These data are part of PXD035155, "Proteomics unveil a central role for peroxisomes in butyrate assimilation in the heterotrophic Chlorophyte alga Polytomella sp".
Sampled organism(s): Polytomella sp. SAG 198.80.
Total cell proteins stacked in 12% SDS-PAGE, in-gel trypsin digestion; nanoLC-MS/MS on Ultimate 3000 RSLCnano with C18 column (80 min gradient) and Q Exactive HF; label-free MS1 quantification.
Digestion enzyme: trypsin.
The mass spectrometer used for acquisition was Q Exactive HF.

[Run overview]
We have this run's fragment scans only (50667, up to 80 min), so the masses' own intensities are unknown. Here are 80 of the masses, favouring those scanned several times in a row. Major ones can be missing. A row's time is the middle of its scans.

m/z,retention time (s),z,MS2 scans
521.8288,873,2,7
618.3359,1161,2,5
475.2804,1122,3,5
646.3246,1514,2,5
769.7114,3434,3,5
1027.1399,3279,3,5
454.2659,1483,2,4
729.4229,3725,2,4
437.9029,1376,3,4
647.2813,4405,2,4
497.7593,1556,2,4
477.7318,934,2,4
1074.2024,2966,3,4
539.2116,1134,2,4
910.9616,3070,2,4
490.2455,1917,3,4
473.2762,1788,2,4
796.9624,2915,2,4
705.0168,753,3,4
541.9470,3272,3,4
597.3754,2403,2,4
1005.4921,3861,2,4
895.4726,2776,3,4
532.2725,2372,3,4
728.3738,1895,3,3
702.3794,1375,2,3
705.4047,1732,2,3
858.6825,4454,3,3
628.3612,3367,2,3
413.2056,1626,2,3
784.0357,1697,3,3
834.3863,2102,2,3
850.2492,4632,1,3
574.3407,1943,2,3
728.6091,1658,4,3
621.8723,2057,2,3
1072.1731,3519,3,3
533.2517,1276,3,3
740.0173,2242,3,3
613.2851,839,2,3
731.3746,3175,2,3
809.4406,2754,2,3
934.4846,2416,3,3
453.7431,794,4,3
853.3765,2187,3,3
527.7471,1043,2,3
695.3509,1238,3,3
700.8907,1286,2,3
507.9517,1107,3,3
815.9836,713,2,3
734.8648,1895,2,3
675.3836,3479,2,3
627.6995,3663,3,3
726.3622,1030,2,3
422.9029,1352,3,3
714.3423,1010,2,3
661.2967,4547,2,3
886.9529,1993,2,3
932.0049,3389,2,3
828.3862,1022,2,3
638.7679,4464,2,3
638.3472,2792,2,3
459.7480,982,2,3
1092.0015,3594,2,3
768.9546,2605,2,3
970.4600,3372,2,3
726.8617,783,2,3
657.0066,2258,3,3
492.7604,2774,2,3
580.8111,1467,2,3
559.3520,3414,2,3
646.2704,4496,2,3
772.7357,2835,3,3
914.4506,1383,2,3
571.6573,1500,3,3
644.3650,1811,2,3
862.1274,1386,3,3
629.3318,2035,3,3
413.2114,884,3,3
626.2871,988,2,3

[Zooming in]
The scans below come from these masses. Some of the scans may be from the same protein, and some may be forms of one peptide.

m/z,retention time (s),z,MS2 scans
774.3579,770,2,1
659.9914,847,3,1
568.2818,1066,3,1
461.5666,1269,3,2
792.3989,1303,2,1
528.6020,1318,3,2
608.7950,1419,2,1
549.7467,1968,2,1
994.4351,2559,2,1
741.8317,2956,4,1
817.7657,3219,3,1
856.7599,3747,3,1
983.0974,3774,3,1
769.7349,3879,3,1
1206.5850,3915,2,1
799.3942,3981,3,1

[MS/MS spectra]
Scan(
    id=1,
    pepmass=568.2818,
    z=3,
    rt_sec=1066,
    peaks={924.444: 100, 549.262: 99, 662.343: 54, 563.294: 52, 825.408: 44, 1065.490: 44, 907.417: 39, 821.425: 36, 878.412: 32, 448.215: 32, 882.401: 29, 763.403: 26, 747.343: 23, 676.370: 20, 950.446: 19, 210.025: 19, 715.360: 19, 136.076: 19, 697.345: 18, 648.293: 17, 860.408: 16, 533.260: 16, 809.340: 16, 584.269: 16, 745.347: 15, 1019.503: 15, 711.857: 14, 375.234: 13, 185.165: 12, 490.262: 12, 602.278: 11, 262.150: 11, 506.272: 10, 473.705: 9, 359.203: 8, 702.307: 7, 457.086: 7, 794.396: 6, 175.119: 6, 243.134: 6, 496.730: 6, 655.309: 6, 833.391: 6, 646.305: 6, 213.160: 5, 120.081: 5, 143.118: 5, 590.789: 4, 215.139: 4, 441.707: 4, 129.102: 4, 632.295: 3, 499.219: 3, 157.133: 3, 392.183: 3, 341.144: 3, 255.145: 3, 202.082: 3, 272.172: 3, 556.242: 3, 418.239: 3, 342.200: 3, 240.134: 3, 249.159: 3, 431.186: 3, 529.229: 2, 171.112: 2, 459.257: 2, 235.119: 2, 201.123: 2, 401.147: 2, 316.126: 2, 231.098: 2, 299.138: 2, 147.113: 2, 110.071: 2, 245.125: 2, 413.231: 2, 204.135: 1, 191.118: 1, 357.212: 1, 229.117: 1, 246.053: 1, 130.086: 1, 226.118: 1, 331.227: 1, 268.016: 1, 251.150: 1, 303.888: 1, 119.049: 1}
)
Plausible peptides:
1. ETQKDIYYITGESR - confident
Source protein: Histidine kinase/HSP90-like ATPase domain-containing protein (PPAR00522_LOCUS4329, A0A7S0YC02, Polytomella parva)
Marked peaks:
imm Y: 136.076
y1: 175.119
b2: 231.098
y2-NH3: 245.125
y2: 262.150
b3-H2O: 341.144
internal KDI: 357.212
internal DIY: 392.183
y4-NH3: 431.186
y4: 448.215
y5: 549.262
b5-H2O: 584.269
b5: 602.278
y6: 662.343
b6-H2O: 697.345
b6: 715.360
y7: 825.408
b7-H2O: 860.408

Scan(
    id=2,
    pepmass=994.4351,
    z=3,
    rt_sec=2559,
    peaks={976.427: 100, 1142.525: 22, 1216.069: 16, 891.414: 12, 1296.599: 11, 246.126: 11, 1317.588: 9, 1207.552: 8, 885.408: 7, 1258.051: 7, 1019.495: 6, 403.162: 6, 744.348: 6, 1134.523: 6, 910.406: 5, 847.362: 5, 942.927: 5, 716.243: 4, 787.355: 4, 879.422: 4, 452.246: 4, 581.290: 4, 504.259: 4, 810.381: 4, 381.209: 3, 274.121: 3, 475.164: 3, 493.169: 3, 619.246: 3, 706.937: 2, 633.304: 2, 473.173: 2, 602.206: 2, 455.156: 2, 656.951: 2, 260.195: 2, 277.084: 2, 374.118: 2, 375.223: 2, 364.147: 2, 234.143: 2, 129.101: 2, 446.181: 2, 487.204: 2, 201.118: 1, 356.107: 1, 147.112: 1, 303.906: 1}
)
Plausible peptides:
1. C(cam)LEM(ox)FSEIADNKDDYNKFYEAFSK with an M+1 precursor - likely
Source protein: Histidine kinase/HSP90-like ATPase domain-containing protein (PPAR00522_LOCUS4329, A0A7S0YC02, Polytomella parva), if the peptide is right
Marked peaks:
y1-H2O: 129.101
y1: 147.112
y2: 234.143
a2: 246.126
b2: 274.121
internal FSE: 364.147
y3: 381.209
b3: 403.162
y4: 452.246
y5: 581.290
y6: 744.348
y7: 891.414
y8: 1019.495
y19 2+: 1142.525
y20-NH3 2+: 1207.552
y20 2+: 1216.069
y10: 1296.599

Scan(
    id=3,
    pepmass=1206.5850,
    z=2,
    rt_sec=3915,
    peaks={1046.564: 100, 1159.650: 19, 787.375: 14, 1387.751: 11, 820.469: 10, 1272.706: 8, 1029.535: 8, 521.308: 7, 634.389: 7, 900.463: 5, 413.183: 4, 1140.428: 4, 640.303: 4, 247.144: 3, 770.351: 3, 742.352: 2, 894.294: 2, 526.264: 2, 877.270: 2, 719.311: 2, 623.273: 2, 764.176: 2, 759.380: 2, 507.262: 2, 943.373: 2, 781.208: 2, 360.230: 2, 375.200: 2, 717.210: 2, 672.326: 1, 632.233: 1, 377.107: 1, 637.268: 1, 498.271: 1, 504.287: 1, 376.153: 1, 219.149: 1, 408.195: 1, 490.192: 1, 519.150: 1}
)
Plausible peptides:
1. VFIM(ox)DNC(cam)EDIIPEWLNFIK - confident
Source protein: Histidine kinase/HSP90-like ATPase domain-containing protein (PPAR00522_LOCUS4329, A0A7S0YC02, Polytomella parva)
Marked peaks:
a2: 219.149
b2: 247.144
b3: 360.230
internal LNF: 375.200
internal IM(ox)D: 376.153
internal FIM(ox): 408.195
internal PEW: 413.183
internal IM(ox)DN: 490.192
b4: 507.262
internal DNC(cam)E: 519.150
y4: 521.308
internal IPEW: 526.264
y5: 634.389
internal PEWLN: 640.303
b6-NH3: 719.311
internal PEWLNF: 787.375
y6: 820.469
y8-NH3: 1029.535
y8: 1046.564
b9: 1140.428
y9: 1159.650
y11: 1387.751

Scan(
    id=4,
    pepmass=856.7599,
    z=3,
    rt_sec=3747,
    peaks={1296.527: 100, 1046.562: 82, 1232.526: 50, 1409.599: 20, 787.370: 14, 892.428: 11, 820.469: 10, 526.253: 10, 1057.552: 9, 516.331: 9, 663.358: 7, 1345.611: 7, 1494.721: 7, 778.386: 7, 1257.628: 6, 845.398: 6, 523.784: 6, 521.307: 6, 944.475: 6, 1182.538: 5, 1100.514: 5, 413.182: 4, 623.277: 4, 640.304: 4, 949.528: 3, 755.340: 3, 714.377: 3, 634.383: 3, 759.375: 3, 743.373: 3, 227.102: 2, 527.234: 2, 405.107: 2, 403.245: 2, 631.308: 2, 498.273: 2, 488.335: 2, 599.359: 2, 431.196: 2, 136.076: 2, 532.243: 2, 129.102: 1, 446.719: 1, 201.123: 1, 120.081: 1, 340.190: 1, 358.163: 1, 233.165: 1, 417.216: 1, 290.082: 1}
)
Compared with scan 3, the neutral mass is about 156.10 Da heavier. The peaks in common include scan 3's y4, y5, y6 and y8. Moved by the same mass: scan 3's b2 to 403.245 (b3 here), b3 to 516.331 (b4 here), b4 to 663.358 (b5 here), b9 to 1296.527 (b10 here).
Plausible peptides:
1. RVFIM(ox)DNC(cam)EDIIPEWLNFIK - confident
Source protein: Histidine kinase/HSP90-like ATPase domain-containing protein (PPAR00522_LOCUS4329, A0A7S0YC02, Polytomella parva)
Marked peaks:
b2-NH3 2+: 120.081
y1-H2O: 129.102
internal PE: 227.102
b3: 403.245
internal C(cam)ED: 405.107
internal PEW: 413.182
b7 2+: 446.719
a4: 488.335
b4: 516.331
y4: 521.307
y8 2+: 523.784
b5-CH4SO: 599.359
y5: 634.383
internal PEWLN: 640.304
b5: 663.358
b6: 778.386
internal PEWLNF: 787.370
y6: 820.469
b7: 892.428
y8: 1046.562
b10-CH4SO: 1232.526
b10: 1296.527
b11-CH4SO: 1345.611
b11: 1409.599

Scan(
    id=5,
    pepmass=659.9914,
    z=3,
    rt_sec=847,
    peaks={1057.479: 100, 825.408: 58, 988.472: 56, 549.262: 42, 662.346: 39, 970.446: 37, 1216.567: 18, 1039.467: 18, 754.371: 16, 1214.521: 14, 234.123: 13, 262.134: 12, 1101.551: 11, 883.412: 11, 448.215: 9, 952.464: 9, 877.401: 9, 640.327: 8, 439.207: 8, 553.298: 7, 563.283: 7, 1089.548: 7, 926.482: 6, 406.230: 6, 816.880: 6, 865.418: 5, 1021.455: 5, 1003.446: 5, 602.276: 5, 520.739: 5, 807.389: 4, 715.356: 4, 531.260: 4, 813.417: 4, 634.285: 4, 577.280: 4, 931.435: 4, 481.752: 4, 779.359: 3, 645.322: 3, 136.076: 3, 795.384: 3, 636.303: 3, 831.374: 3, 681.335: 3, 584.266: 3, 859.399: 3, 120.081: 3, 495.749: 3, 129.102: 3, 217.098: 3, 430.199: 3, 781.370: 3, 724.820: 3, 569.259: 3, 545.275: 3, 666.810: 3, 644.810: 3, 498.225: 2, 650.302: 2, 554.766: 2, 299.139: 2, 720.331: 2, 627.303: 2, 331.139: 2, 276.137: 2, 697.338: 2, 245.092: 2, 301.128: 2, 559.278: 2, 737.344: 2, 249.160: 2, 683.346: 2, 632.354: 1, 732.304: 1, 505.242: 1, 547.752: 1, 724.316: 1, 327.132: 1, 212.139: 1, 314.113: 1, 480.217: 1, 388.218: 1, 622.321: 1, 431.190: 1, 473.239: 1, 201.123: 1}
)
Relative to scan 1, the neutral mass is about 275.13 Da heavier. Recurring here: scan 1's y4, y5, y6 and y7. Shifted by that mass: that scan's b5 to 877.401 (b7 here).
Plausible peptides:
1. M(ox)KETQKDIYYITGESR - confident
Source protein: Histidine kinase/HSP90-like ATPase domain-containing protein (PPAR00522_LOCUS4329, A0A7S0YC02, Polytomella parva)
Marked peaks:
imm Y: 136.076
b2-CH4SO: 212.139
b2: 276.137
internal YY-CO: 299.139
internal YY: 327.132
y4-H2O: 430.199
y4-NH3: 431.190
b7 2+: 439.207
y4: 448.215
b8 2+: 495.749
y5: 549.262
b9 2+: 577.280
b5: 634.285
y6-NH3: 645.322
b10-NH3 2+: 650.302
y6: 662.346
b11 2+: 715.356
y7: 825.408
b7-H2O: 859.399
b7: 877.401
y8: 988.472
b9-CH4SO: 1089.548
y9: 1101.551
Probably co-isolated: NFSSENSFGTTK [z=2] - y4 406.230, y5 553.298, y6 640.327, y7 754.371, y8 883.412, y9 970.446, y10 1057.479

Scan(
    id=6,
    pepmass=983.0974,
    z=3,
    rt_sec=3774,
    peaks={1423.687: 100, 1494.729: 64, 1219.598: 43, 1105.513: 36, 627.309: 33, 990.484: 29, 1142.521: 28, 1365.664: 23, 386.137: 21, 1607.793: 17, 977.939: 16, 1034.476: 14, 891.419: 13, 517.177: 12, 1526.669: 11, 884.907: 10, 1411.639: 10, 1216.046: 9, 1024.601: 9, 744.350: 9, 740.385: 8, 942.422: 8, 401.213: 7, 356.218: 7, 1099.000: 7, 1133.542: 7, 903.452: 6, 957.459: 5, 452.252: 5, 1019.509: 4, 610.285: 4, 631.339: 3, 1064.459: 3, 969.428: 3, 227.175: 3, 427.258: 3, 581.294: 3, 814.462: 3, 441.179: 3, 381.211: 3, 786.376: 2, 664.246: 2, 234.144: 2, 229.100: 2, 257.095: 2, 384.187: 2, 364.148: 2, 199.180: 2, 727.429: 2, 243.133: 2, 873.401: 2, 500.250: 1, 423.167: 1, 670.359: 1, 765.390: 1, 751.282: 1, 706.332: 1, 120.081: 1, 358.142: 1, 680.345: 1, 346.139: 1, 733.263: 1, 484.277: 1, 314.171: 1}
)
Plausible peptides:
1. C(pyrocam)LEMFSEIADNKDDYNKFYEAFSK - likely
Source protein: Histidine kinase/HSP90-like ATPase domain-containing protein (PPAR00522_LOCUS4329, A0A7S0YC02, Polytomella parva), if the peptide is right
Marked peaks:
imm F: 120.081
a2: 229.100
y2: 234.144
b2: 257.095
internal EIA: 314.171
internal FSE-H2O: 346.139
a3: 358.142
internal FSE: 364.148
y3: 381.211
b3: 386.137
y4: 452.252
b4: 517.177
y5: 581.294
b5: 664.246
y11 2+: 706.332
b6-H2O: 733.263
y6: 744.350
b6: 751.282
y7-H2O: 873.401
y14 2+: 884.907
y7: 891.419
y15 2+: 942.422
y16-NH3 2+: 969.428
y16 2+: 977.939
y8: 1019.509
y17 2+: 1034.476
b9: 1064.459
y18 2+: 1099.000
y9: 1133.542
y19 2+: 1142.521
y20 2+: 1216.046
y11: 1411.639
y12: 1526.669

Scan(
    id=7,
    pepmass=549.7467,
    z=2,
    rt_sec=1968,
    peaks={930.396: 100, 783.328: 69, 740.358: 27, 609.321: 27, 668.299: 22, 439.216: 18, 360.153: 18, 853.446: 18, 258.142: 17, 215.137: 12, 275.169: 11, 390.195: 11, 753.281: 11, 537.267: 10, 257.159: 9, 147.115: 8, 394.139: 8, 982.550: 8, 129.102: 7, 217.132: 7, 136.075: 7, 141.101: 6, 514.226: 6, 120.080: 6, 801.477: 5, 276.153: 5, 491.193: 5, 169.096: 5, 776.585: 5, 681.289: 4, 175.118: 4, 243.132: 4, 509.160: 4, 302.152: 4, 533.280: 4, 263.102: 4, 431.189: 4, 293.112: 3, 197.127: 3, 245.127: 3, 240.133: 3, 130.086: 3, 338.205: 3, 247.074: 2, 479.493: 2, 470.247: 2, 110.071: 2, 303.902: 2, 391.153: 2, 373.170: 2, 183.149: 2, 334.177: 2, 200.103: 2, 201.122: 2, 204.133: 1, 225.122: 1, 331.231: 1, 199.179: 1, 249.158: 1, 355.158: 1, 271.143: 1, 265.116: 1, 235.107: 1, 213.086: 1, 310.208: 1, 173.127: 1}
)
Plausible peptides:
1. APFDMFDQK - confident
Source protein: Histidine kinase/HSP90-like ATPase domain-containing protein (PPAR00522_LOCUS4329, A0A7S0YC02, Polytomella parva)
Marked peaks:
imm F: 120.080
y1-H2O: 129.102
y1-NH3: 130.086
a2: 141.101
b2: 169.096
internal PF-CO: 217.132
internal FD-CO: 235.107
internal PF: 245.127
internal DM: 247.074
y2-H2O: 257.159
y2-NH3: 258.142
internal FD: 263.102
y2: 275.169
internal PFD: 360.153
y3-NH3: 373.170
y3: 390.195
internal FDM: 394.139
b4: 431.189
internal PFDM: 491.193
y8 2+: 514.226
y4: 537.267
y5: 668.299
internal PFDMFD: 753.281
y6: 783.328
y7: 930.396

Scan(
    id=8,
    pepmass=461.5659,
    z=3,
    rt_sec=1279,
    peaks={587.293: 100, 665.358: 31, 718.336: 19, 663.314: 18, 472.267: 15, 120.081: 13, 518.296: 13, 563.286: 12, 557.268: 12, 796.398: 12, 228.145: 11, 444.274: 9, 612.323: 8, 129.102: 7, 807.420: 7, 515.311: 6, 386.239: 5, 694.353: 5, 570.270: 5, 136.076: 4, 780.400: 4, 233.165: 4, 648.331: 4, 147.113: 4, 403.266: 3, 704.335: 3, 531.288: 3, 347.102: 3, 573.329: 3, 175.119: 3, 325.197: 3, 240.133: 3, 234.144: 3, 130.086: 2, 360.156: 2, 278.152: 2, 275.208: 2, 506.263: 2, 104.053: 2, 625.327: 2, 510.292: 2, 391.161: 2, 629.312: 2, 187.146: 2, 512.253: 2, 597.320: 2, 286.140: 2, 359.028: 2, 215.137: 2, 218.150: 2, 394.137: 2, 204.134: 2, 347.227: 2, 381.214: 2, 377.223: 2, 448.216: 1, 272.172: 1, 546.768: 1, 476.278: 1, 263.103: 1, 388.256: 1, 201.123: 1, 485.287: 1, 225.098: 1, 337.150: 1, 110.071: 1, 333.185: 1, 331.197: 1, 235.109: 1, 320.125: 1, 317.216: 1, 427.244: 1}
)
Plausible peptides:
1. RAPFDMFDQKK - confident
Source protein: Histidine kinase/HSP90-like ATPase domain-containing protein (PPAR00522_LOCUS4329, A0A7S0YC02, Polytomella parva)
Marked peaks:
imm M: 104.053
imm F: 120.081
y1-H2O: 129.102
y1-NH3: 130.086
y1: 147.113
b2: 228.145
internal FD-CO: 235.109
internal FD: 263.103
y2: 275.208
b3: 325.197
y5 2+: 333.185
internal PFD: 360.156
y3-NH3: 386.239
internal FDQ: 391.161
y3: 403.266
a4: 444.274
b4: 472.267
y4: 518.296
b5-NH3: 570.270
b5: 587.293
y5-NH3: 648.331
y5: 665.358
b6: 718.336
y6: 796.398

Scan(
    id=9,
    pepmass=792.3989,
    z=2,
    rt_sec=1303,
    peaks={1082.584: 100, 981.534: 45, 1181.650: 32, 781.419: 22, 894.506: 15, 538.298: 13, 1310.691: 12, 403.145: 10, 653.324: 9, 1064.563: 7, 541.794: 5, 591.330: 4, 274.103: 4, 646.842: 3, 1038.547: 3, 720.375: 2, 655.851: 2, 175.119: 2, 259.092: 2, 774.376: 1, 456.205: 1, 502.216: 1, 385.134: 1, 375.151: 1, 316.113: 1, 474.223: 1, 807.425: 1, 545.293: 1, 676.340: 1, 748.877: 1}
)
Plausible peptides:
1. SGEEVTSLKDYVTR - confident
Source protein: Histidine kinase/HSP90-like ATPase domain-containing protein (PPAR00522_LOCUS4329, A0A7S0YC02, Polytomella parva)
Marked peaks:
y1: 175.119
internal EE: 259.092
b3: 274.103
internal GEE: 316.113
a4: 375.151
b4-H2O: 385.134
b4: 403.145
a5: 474.223
b5: 502.216
y4: 538.298
y9 2+: 541.794
y10 2+: 591.330
y11-H2O 2+: 646.842
y5: 653.324
y11 2+: 655.851
y12 2+: 720.375
y13 2+: 748.877
y6: 781.419
y7: 894.506
y8: 981.534
y9-H2O: 1064.563
y9: 1082.584
y10: 1181.650
y11: 1310.691

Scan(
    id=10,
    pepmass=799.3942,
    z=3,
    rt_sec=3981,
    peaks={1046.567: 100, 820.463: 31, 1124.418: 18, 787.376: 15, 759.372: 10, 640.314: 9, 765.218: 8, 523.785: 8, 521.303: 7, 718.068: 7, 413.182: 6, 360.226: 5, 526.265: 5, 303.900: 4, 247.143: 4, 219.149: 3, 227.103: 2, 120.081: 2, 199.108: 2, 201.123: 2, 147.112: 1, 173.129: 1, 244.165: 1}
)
Relative to scan 3, the neutral mass is about 15.99 Da lighter. Recurring here: that scan's b2, b3, y4, y6 and y8. Moved by the same mass: that scan's b9 to 1124.418.
Plausible peptides:
1. VFIMDNC(cam)EDIIPEWLNFIK - probable
Source protein: Histidine kinase/HSP90-like ATPase domain-containing protein (PPAR00522_LOCUS4329, A0A7S0YC02, Polytomella parva)
Marked peaks:
imm F: 120.081
y1: 147.112
internal PE-CO: 199.108
a2: 219.149
internal PE: 227.103
b2: 247.143
b3: 360.226
internal PEW: 413.182
y4: 521.303
y8 2+: 523.785
internal IPEW: 526.265
internal PEWLNF: 787.376
y6: 820.463
y8: 1046.567
b9: 1124.418

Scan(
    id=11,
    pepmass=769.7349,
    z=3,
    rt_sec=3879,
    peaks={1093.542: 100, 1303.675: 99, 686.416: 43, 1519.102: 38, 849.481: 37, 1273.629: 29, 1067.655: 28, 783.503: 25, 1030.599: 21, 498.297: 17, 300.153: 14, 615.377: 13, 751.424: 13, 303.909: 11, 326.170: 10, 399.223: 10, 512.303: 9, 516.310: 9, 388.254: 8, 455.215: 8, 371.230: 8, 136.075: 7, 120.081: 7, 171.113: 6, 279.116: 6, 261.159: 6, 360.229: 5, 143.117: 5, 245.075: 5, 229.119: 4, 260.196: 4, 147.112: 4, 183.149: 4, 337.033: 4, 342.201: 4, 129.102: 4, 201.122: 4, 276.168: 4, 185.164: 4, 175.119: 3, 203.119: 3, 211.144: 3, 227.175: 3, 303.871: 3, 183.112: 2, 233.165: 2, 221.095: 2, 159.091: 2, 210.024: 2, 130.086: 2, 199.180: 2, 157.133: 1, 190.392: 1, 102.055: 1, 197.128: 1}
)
Plausible peptides:
1. GLEVLFMVDPIDEYAVQQLK - confident
Source protein: Histidine kinase/HSP90-like ATPase domain-containing protein (PPAR00522_LOCUS4329, A0A7S0YC02, Polytomella parva)
Marked peaks:
imm E: 102.055
imm F: 120.081
y1-H2O: 129.102
y1-NH3: 130.086
imm Y: 136.075
a2: 143.117
y1: 147.112
b2: 171.113
internal PI-CO: 183.149
internal EV-CO: 201.122
internal PI: 211.144
internal EV: 229.119
internal LF-CO: 233.165
internal DE: 245.075
y2: 260.196
internal LF: 261.159
internal FM: 279.116
b3: 300.153
internal DPI: 326.170
internal LEV: 342.201
internal VLF: 360.229
y3-NH3: 371.230
y3: 388.254
b4: 399.223
y4-H2O: 498.297
b5: 512.303
y4: 516.310
y5: 615.377
y6: 686.416
y7: 849.481
y9: 1093.542
y11: 1303.675

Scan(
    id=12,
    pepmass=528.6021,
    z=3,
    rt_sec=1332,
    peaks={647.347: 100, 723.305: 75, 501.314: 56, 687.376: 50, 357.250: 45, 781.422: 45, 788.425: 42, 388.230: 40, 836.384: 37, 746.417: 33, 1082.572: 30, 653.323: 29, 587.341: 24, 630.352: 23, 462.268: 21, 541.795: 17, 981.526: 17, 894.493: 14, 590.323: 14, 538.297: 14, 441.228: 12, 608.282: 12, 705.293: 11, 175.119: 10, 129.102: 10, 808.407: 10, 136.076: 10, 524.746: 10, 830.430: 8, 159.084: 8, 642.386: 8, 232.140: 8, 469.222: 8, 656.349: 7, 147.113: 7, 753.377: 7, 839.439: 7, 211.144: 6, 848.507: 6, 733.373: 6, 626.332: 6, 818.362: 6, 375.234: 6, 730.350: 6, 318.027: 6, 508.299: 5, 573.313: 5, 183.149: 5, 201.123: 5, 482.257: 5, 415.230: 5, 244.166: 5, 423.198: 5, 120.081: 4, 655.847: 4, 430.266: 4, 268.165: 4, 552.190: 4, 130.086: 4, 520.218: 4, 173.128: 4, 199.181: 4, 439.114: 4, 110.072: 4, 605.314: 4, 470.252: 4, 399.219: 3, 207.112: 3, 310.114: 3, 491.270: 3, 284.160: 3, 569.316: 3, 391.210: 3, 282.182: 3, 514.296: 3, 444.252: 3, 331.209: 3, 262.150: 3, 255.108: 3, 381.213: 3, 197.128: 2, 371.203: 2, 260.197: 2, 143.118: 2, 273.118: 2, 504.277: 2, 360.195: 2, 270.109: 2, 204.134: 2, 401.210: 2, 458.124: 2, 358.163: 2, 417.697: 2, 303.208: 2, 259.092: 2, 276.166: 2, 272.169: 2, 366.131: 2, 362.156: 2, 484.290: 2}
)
Same neutral mass as scan 9, in a different charge state and at about the same time. Recurring here: scan 9's y4, y5, y6, y7, y8, y9, y9 2+ and y11 2+.
Plausible peptides:
1. SGEEVTSLKDYVTR - confident
Source protein: Histidine kinase/HSP90-like ATPase domain-containing protein (PPAR00522_LOCUS4329, A0A7S0YC02, Polytomella parva)
Marked peaks:
imm Y: 136.076
y1: 175.119
y2: 276.166
y3: 375.234
y6 2+: 391.210
internal TSLK: 430.266
y8 2+: 491.270
y4: 538.297
y9 2+: 541.795
y11-NH3 2+: 647.347
y5: 653.323
y11 2+: 655.847
y6: 781.422
y7: 894.493
y8: 981.526
y9: 1082.572

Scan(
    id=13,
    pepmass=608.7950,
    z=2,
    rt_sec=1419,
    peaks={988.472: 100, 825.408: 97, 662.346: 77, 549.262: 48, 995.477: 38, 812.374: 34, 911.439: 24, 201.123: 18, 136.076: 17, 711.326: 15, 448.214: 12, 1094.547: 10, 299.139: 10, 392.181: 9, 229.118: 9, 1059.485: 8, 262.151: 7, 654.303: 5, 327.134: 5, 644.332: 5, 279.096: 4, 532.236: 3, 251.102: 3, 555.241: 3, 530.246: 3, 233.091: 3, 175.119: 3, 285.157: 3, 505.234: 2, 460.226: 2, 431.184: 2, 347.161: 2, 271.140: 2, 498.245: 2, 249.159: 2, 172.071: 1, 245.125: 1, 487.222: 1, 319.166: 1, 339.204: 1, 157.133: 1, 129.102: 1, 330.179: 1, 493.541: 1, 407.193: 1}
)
Against scan 1, this peptide measures about 486.25 Da lighter. Shared peaks include that scan's y1, y2, y4, y5, y6 and y7. Shifted by that mass: scan 1's b6 to 229.118 (b2 here).
Plausible peptides:
1. DIYYITGESR - confident
Source protein: Histidine kinase/HSP90-like ATPase domain-containing protein (PPAR00522_LOCUS4329, A0A7S0YC02, Polytomella parva)
Marked peaks:
imm Y: 136.076
y1: 175.119
a2: 201.123
b2: 229.118
y2-NH3: 245.125
y2: 262.151
internal YY-CO: 299.139
internal YY: 327.134
b3: 392.181
y4-NH3: 431.184
y4: 448.214
y5-NH3: 532.236
y5: 549.262
b4: 555.241
y6-H2O: 644.332
y6: 662.346
y7: 825.408
y8: 988.472

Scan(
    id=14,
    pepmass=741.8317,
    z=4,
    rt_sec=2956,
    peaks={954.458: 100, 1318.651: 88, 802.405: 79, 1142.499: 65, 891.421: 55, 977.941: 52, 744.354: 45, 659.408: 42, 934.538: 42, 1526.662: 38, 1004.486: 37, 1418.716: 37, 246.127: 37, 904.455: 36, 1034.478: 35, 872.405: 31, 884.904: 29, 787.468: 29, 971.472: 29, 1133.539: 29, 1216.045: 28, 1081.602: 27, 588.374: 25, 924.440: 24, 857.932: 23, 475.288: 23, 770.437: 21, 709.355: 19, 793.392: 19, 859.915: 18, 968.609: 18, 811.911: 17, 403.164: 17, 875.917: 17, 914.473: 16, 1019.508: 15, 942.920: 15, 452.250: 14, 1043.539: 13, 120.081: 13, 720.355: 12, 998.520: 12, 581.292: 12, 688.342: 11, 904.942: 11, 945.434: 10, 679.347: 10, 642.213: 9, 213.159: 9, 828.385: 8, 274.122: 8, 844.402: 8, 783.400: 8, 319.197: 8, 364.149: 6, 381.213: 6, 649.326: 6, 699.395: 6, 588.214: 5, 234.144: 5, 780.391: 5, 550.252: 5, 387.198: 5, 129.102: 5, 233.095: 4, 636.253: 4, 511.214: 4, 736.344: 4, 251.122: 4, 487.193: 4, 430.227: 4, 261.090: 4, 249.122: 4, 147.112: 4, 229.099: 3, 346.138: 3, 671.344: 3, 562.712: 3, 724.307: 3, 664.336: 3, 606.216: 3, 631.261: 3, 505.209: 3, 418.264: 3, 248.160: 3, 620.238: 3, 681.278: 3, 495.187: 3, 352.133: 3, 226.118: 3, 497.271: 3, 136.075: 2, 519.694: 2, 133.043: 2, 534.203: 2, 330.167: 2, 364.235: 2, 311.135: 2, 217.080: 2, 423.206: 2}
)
Plausible peptides:
1. C(cam)LEMFSEIADNKDDYNKFYEAFSK - confident
Source protein: Histidine kinase/HSP90-like ATPase domain-containing protein (PPAR00522_LOCUS4329, A0A7S0YC02, Polytomella parva)
Marked peaks:
imm F: 120.081
y1-H2O: 129.102
a1: 133.043
imm Y: 136.075
y1: 147.112
y2: 234.144
a2: 246.127
b2: 274.122
internal SEI: 330.167
internal FSE-H2O: 346.138
internal FSE: 364.149
y3: 381.213
b3: 403.164
y4: 452.250
internal EMFS: 495.187
internal FYEA: 511.214
b4: 534.203
y5: 581.292
b5: 681.278
y6: 744.354
y14 2+: 884.904
y7: 891.421
y16 2+: 977.941
y8: 1019.508
y17 2+: 1034.478
y20 2+: 1216.045
y12: 1526.662

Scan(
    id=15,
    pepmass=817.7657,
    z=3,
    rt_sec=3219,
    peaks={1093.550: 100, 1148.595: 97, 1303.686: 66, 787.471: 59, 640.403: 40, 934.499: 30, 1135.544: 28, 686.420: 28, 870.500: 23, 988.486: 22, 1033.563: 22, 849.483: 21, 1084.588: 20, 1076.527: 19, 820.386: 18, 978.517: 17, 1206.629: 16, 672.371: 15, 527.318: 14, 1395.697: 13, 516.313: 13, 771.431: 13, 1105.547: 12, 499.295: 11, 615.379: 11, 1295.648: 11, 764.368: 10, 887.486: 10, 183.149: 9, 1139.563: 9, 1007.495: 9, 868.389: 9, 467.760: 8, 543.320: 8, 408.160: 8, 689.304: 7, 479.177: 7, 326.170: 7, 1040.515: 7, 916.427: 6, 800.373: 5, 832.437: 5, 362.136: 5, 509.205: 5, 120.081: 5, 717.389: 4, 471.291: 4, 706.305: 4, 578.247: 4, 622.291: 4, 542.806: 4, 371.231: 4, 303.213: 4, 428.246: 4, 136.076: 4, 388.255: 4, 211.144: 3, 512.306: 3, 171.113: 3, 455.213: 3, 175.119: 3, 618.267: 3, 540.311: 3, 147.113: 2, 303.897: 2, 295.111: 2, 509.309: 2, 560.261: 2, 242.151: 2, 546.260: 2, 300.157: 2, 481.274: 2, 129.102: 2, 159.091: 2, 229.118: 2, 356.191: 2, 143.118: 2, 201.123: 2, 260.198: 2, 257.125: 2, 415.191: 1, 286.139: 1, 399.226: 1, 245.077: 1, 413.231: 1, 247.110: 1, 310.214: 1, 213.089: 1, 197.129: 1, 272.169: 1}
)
Relative to scan 11, this peptide measures about 144.09 Da heavier. Recurring here: scan 11's y2, y3, y4, y5, y6, y7, y9 and y11.
Plausible peptides:
1. KGLEVLFM(ox)VDPIDEYAVQQLK - confident
Source protein: Histidine kinase/HSP90-like ATPase domain-containing protein (PPAR00522_LOCUS4329, A0A7S0YC02, Polytomella parva)
Marked peaks:
imm F: 120.081
y1-H2O: 129.102
imm Y: 136.076
internal GL-CO: 143.118
y1: 147.113
internal GL: 171.113
internal PI-CO: 183.149
internal EV-CO: 201.123
internal PI: 211.144
internal DP: 213.089
internal EV: 229.118
internal QL: 242.151
internal DE: 245.077
internal M(ox)V: 247.110
internal QQ: 257.125
y2: 260.198
internal FM(ox): 295.111
internal GLE: 300.157
internal DPI: 326.170
internal VQQ: 356.191
internal M(ox)VD: 362.136
y3-NH3: 371.231
y3: 388.255
internal GLEV: 399.226
b4: 428.246
internal PIDE: 455.213
b8 2+: 467.760
internal DEYA: 479.177
y4-NH3: 499.295
internal FM(ox)VD: 509.205
b5-H2O: 509.309
y4: 516.313
b5: 527.318
y5: 615.379
b6: 640.403
y6: 686.420
b7: 787.471
y7: 849.483
b8: 934.499
y8: 978.517
b9: 1033.563
y9-NH3: 1076.527
y9: 1093.550
b10: 1148.595
y10: 1206.629
y11: 1303.686

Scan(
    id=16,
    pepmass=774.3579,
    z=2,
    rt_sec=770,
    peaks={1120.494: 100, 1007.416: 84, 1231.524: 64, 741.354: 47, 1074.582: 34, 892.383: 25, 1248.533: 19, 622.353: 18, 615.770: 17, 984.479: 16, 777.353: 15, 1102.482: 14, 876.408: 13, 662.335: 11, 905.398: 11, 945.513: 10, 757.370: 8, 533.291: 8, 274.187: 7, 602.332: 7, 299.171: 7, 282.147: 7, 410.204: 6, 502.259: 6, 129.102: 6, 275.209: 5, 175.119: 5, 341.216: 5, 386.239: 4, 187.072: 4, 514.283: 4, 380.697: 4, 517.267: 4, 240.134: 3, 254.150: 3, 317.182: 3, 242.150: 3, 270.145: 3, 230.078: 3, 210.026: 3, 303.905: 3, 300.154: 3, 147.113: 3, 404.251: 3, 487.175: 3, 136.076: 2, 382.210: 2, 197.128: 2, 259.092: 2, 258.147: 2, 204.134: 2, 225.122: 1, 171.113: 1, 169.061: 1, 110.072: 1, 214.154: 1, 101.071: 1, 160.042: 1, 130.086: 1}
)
Plausible peptides:
1. EGLQLDDDEEEKK - confident
Source protein: Histidine kinase/HSP90-like ATPase domain-containing protein (PPAR00522_LOCUS4329, A0A7S0YC02, Polytomella parva)
Marked peaks:
imm Q: 101.071
y1-H2O: 129.102
y1-NH3: 130.086
y1: 147.113
b2-H2O: 169.061
internal GL: 171.113
b2: 187.072
internal LQ-CO: 214.154
internal LQ: 242.150
internal EE: 259.092
y2: 275.209
b3-H2O: 282.147
internal GLQ: 299.171
b3: 300.154
y3-H2O: 386.239
y3: 404.251
b4-H2O: 410.204
y4: 533.291
y10-H2O 2+: 615.770
y5: 662.335
y6: 777.353
y7: 892.383
y8: 1007.416
y9-H2O: 1102.482
y9: 1120.494
y10-NH3: 1231.524

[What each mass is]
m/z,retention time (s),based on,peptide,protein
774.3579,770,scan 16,EGLQLDDDEEEKK,Histidine kinase/HSP90-like ATPase domain-containing protein (A0A7S0YC02)
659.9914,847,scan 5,M(ox)KETQKDIYYITGESR,Histidine kinase/HSP90-like ATPase domain-containing protein (A0A7S0YC02)
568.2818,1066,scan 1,ETQKDIYYITGESR,Histidine kinase/HSP90-like ATPase domain-containing protein (A0A7S0YC02)
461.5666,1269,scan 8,RAPFDMFDQKK,Histidine kinase/HSP90-like ATPase domain-containing protein (A0A7S0YC02)
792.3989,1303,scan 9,SGEEVTSLKDYVTR,Histidine kinase/HSP90-like ATPase domain-containing protein (A0A7S0YC02)
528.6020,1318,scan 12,SGEEVTSLKDYVTR,Histidine kinase/HSP90-like ATPase domain-containing protein (A0A7S0YC02)
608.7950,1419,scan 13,DIYYITGESR,Histidine kinase/HSP90-like ATPase domain-containing protein (A0A7S0YC02)
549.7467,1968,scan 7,APFDMFDQK,Histidine kinase/HSP90-like ATPase domain-containing protein (A0A7S0YC02)
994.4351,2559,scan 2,C(cam)LEM(ox)FSEIADNKDDYNKFYEAFSK with an M+1 precursor (uncertain),"Histidine kinase/HSP90-like ATPase domain-containing protein (A0A7S0YC02), if the peptide is right"
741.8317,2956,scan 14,C(cam)LEMFSEIADNKDDYNKFYEAFSK,Histidine kinase/HSP90-like ATPase domain-containing protein (A0A7S0YC02)
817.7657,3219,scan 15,KGLEVLFM(ox)VDPIDEYAVQQLK,Histidine kinase/HSP90-like ATPase domain-containing protein (A0A7S0YC02)
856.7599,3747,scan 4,RVFIM(ox)DNC(cam)EDIIPEWLNFIK,Histidine kinase/HSP90-like ATPase domain-containing protein (A0A7S0YC02)
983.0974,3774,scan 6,C(pyrocam)LEMFSEIADNKDDYNKFYEAFSK (uncertain),"Histidine kinase/HSP90-like ATPase domain-containing protein (A0A7S0YC02), if the peptide is right"
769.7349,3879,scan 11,GLEVLFMVDPIDEYAVQQLK,Histidine kinase/HSP90-like ATPase domain-containing protein (A0A7S0YC02)
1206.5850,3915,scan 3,VFIM(ox)DNC(cam)EDIIPEWLNFIK,Histidine kinase/HSP90-like ATPase domain-containing protein (A0A7S0YC02)
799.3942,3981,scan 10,VFIMDNC(cam)EDIIPEWLNFIK,Histidine kinase/HSP90-like ATPase domain-containing protein (A0A7S0YC02)

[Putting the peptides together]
- Scans 1, 3, 4, 5, 7, 8, 9, 10, 11, 12, 13, 14, 15 and 16: 12 peptides of Histidine kinase/HSP90-like ATPase domain-containing protein (PPAR00522_LOCUS4329, A0A7S0YC02, Polytomella parva). These scans cover residues 315-325, 336-355, 389-412, 439-468, 483-503 and 516-528 of its 699 residues. Scans 2 and 6 may belong here too.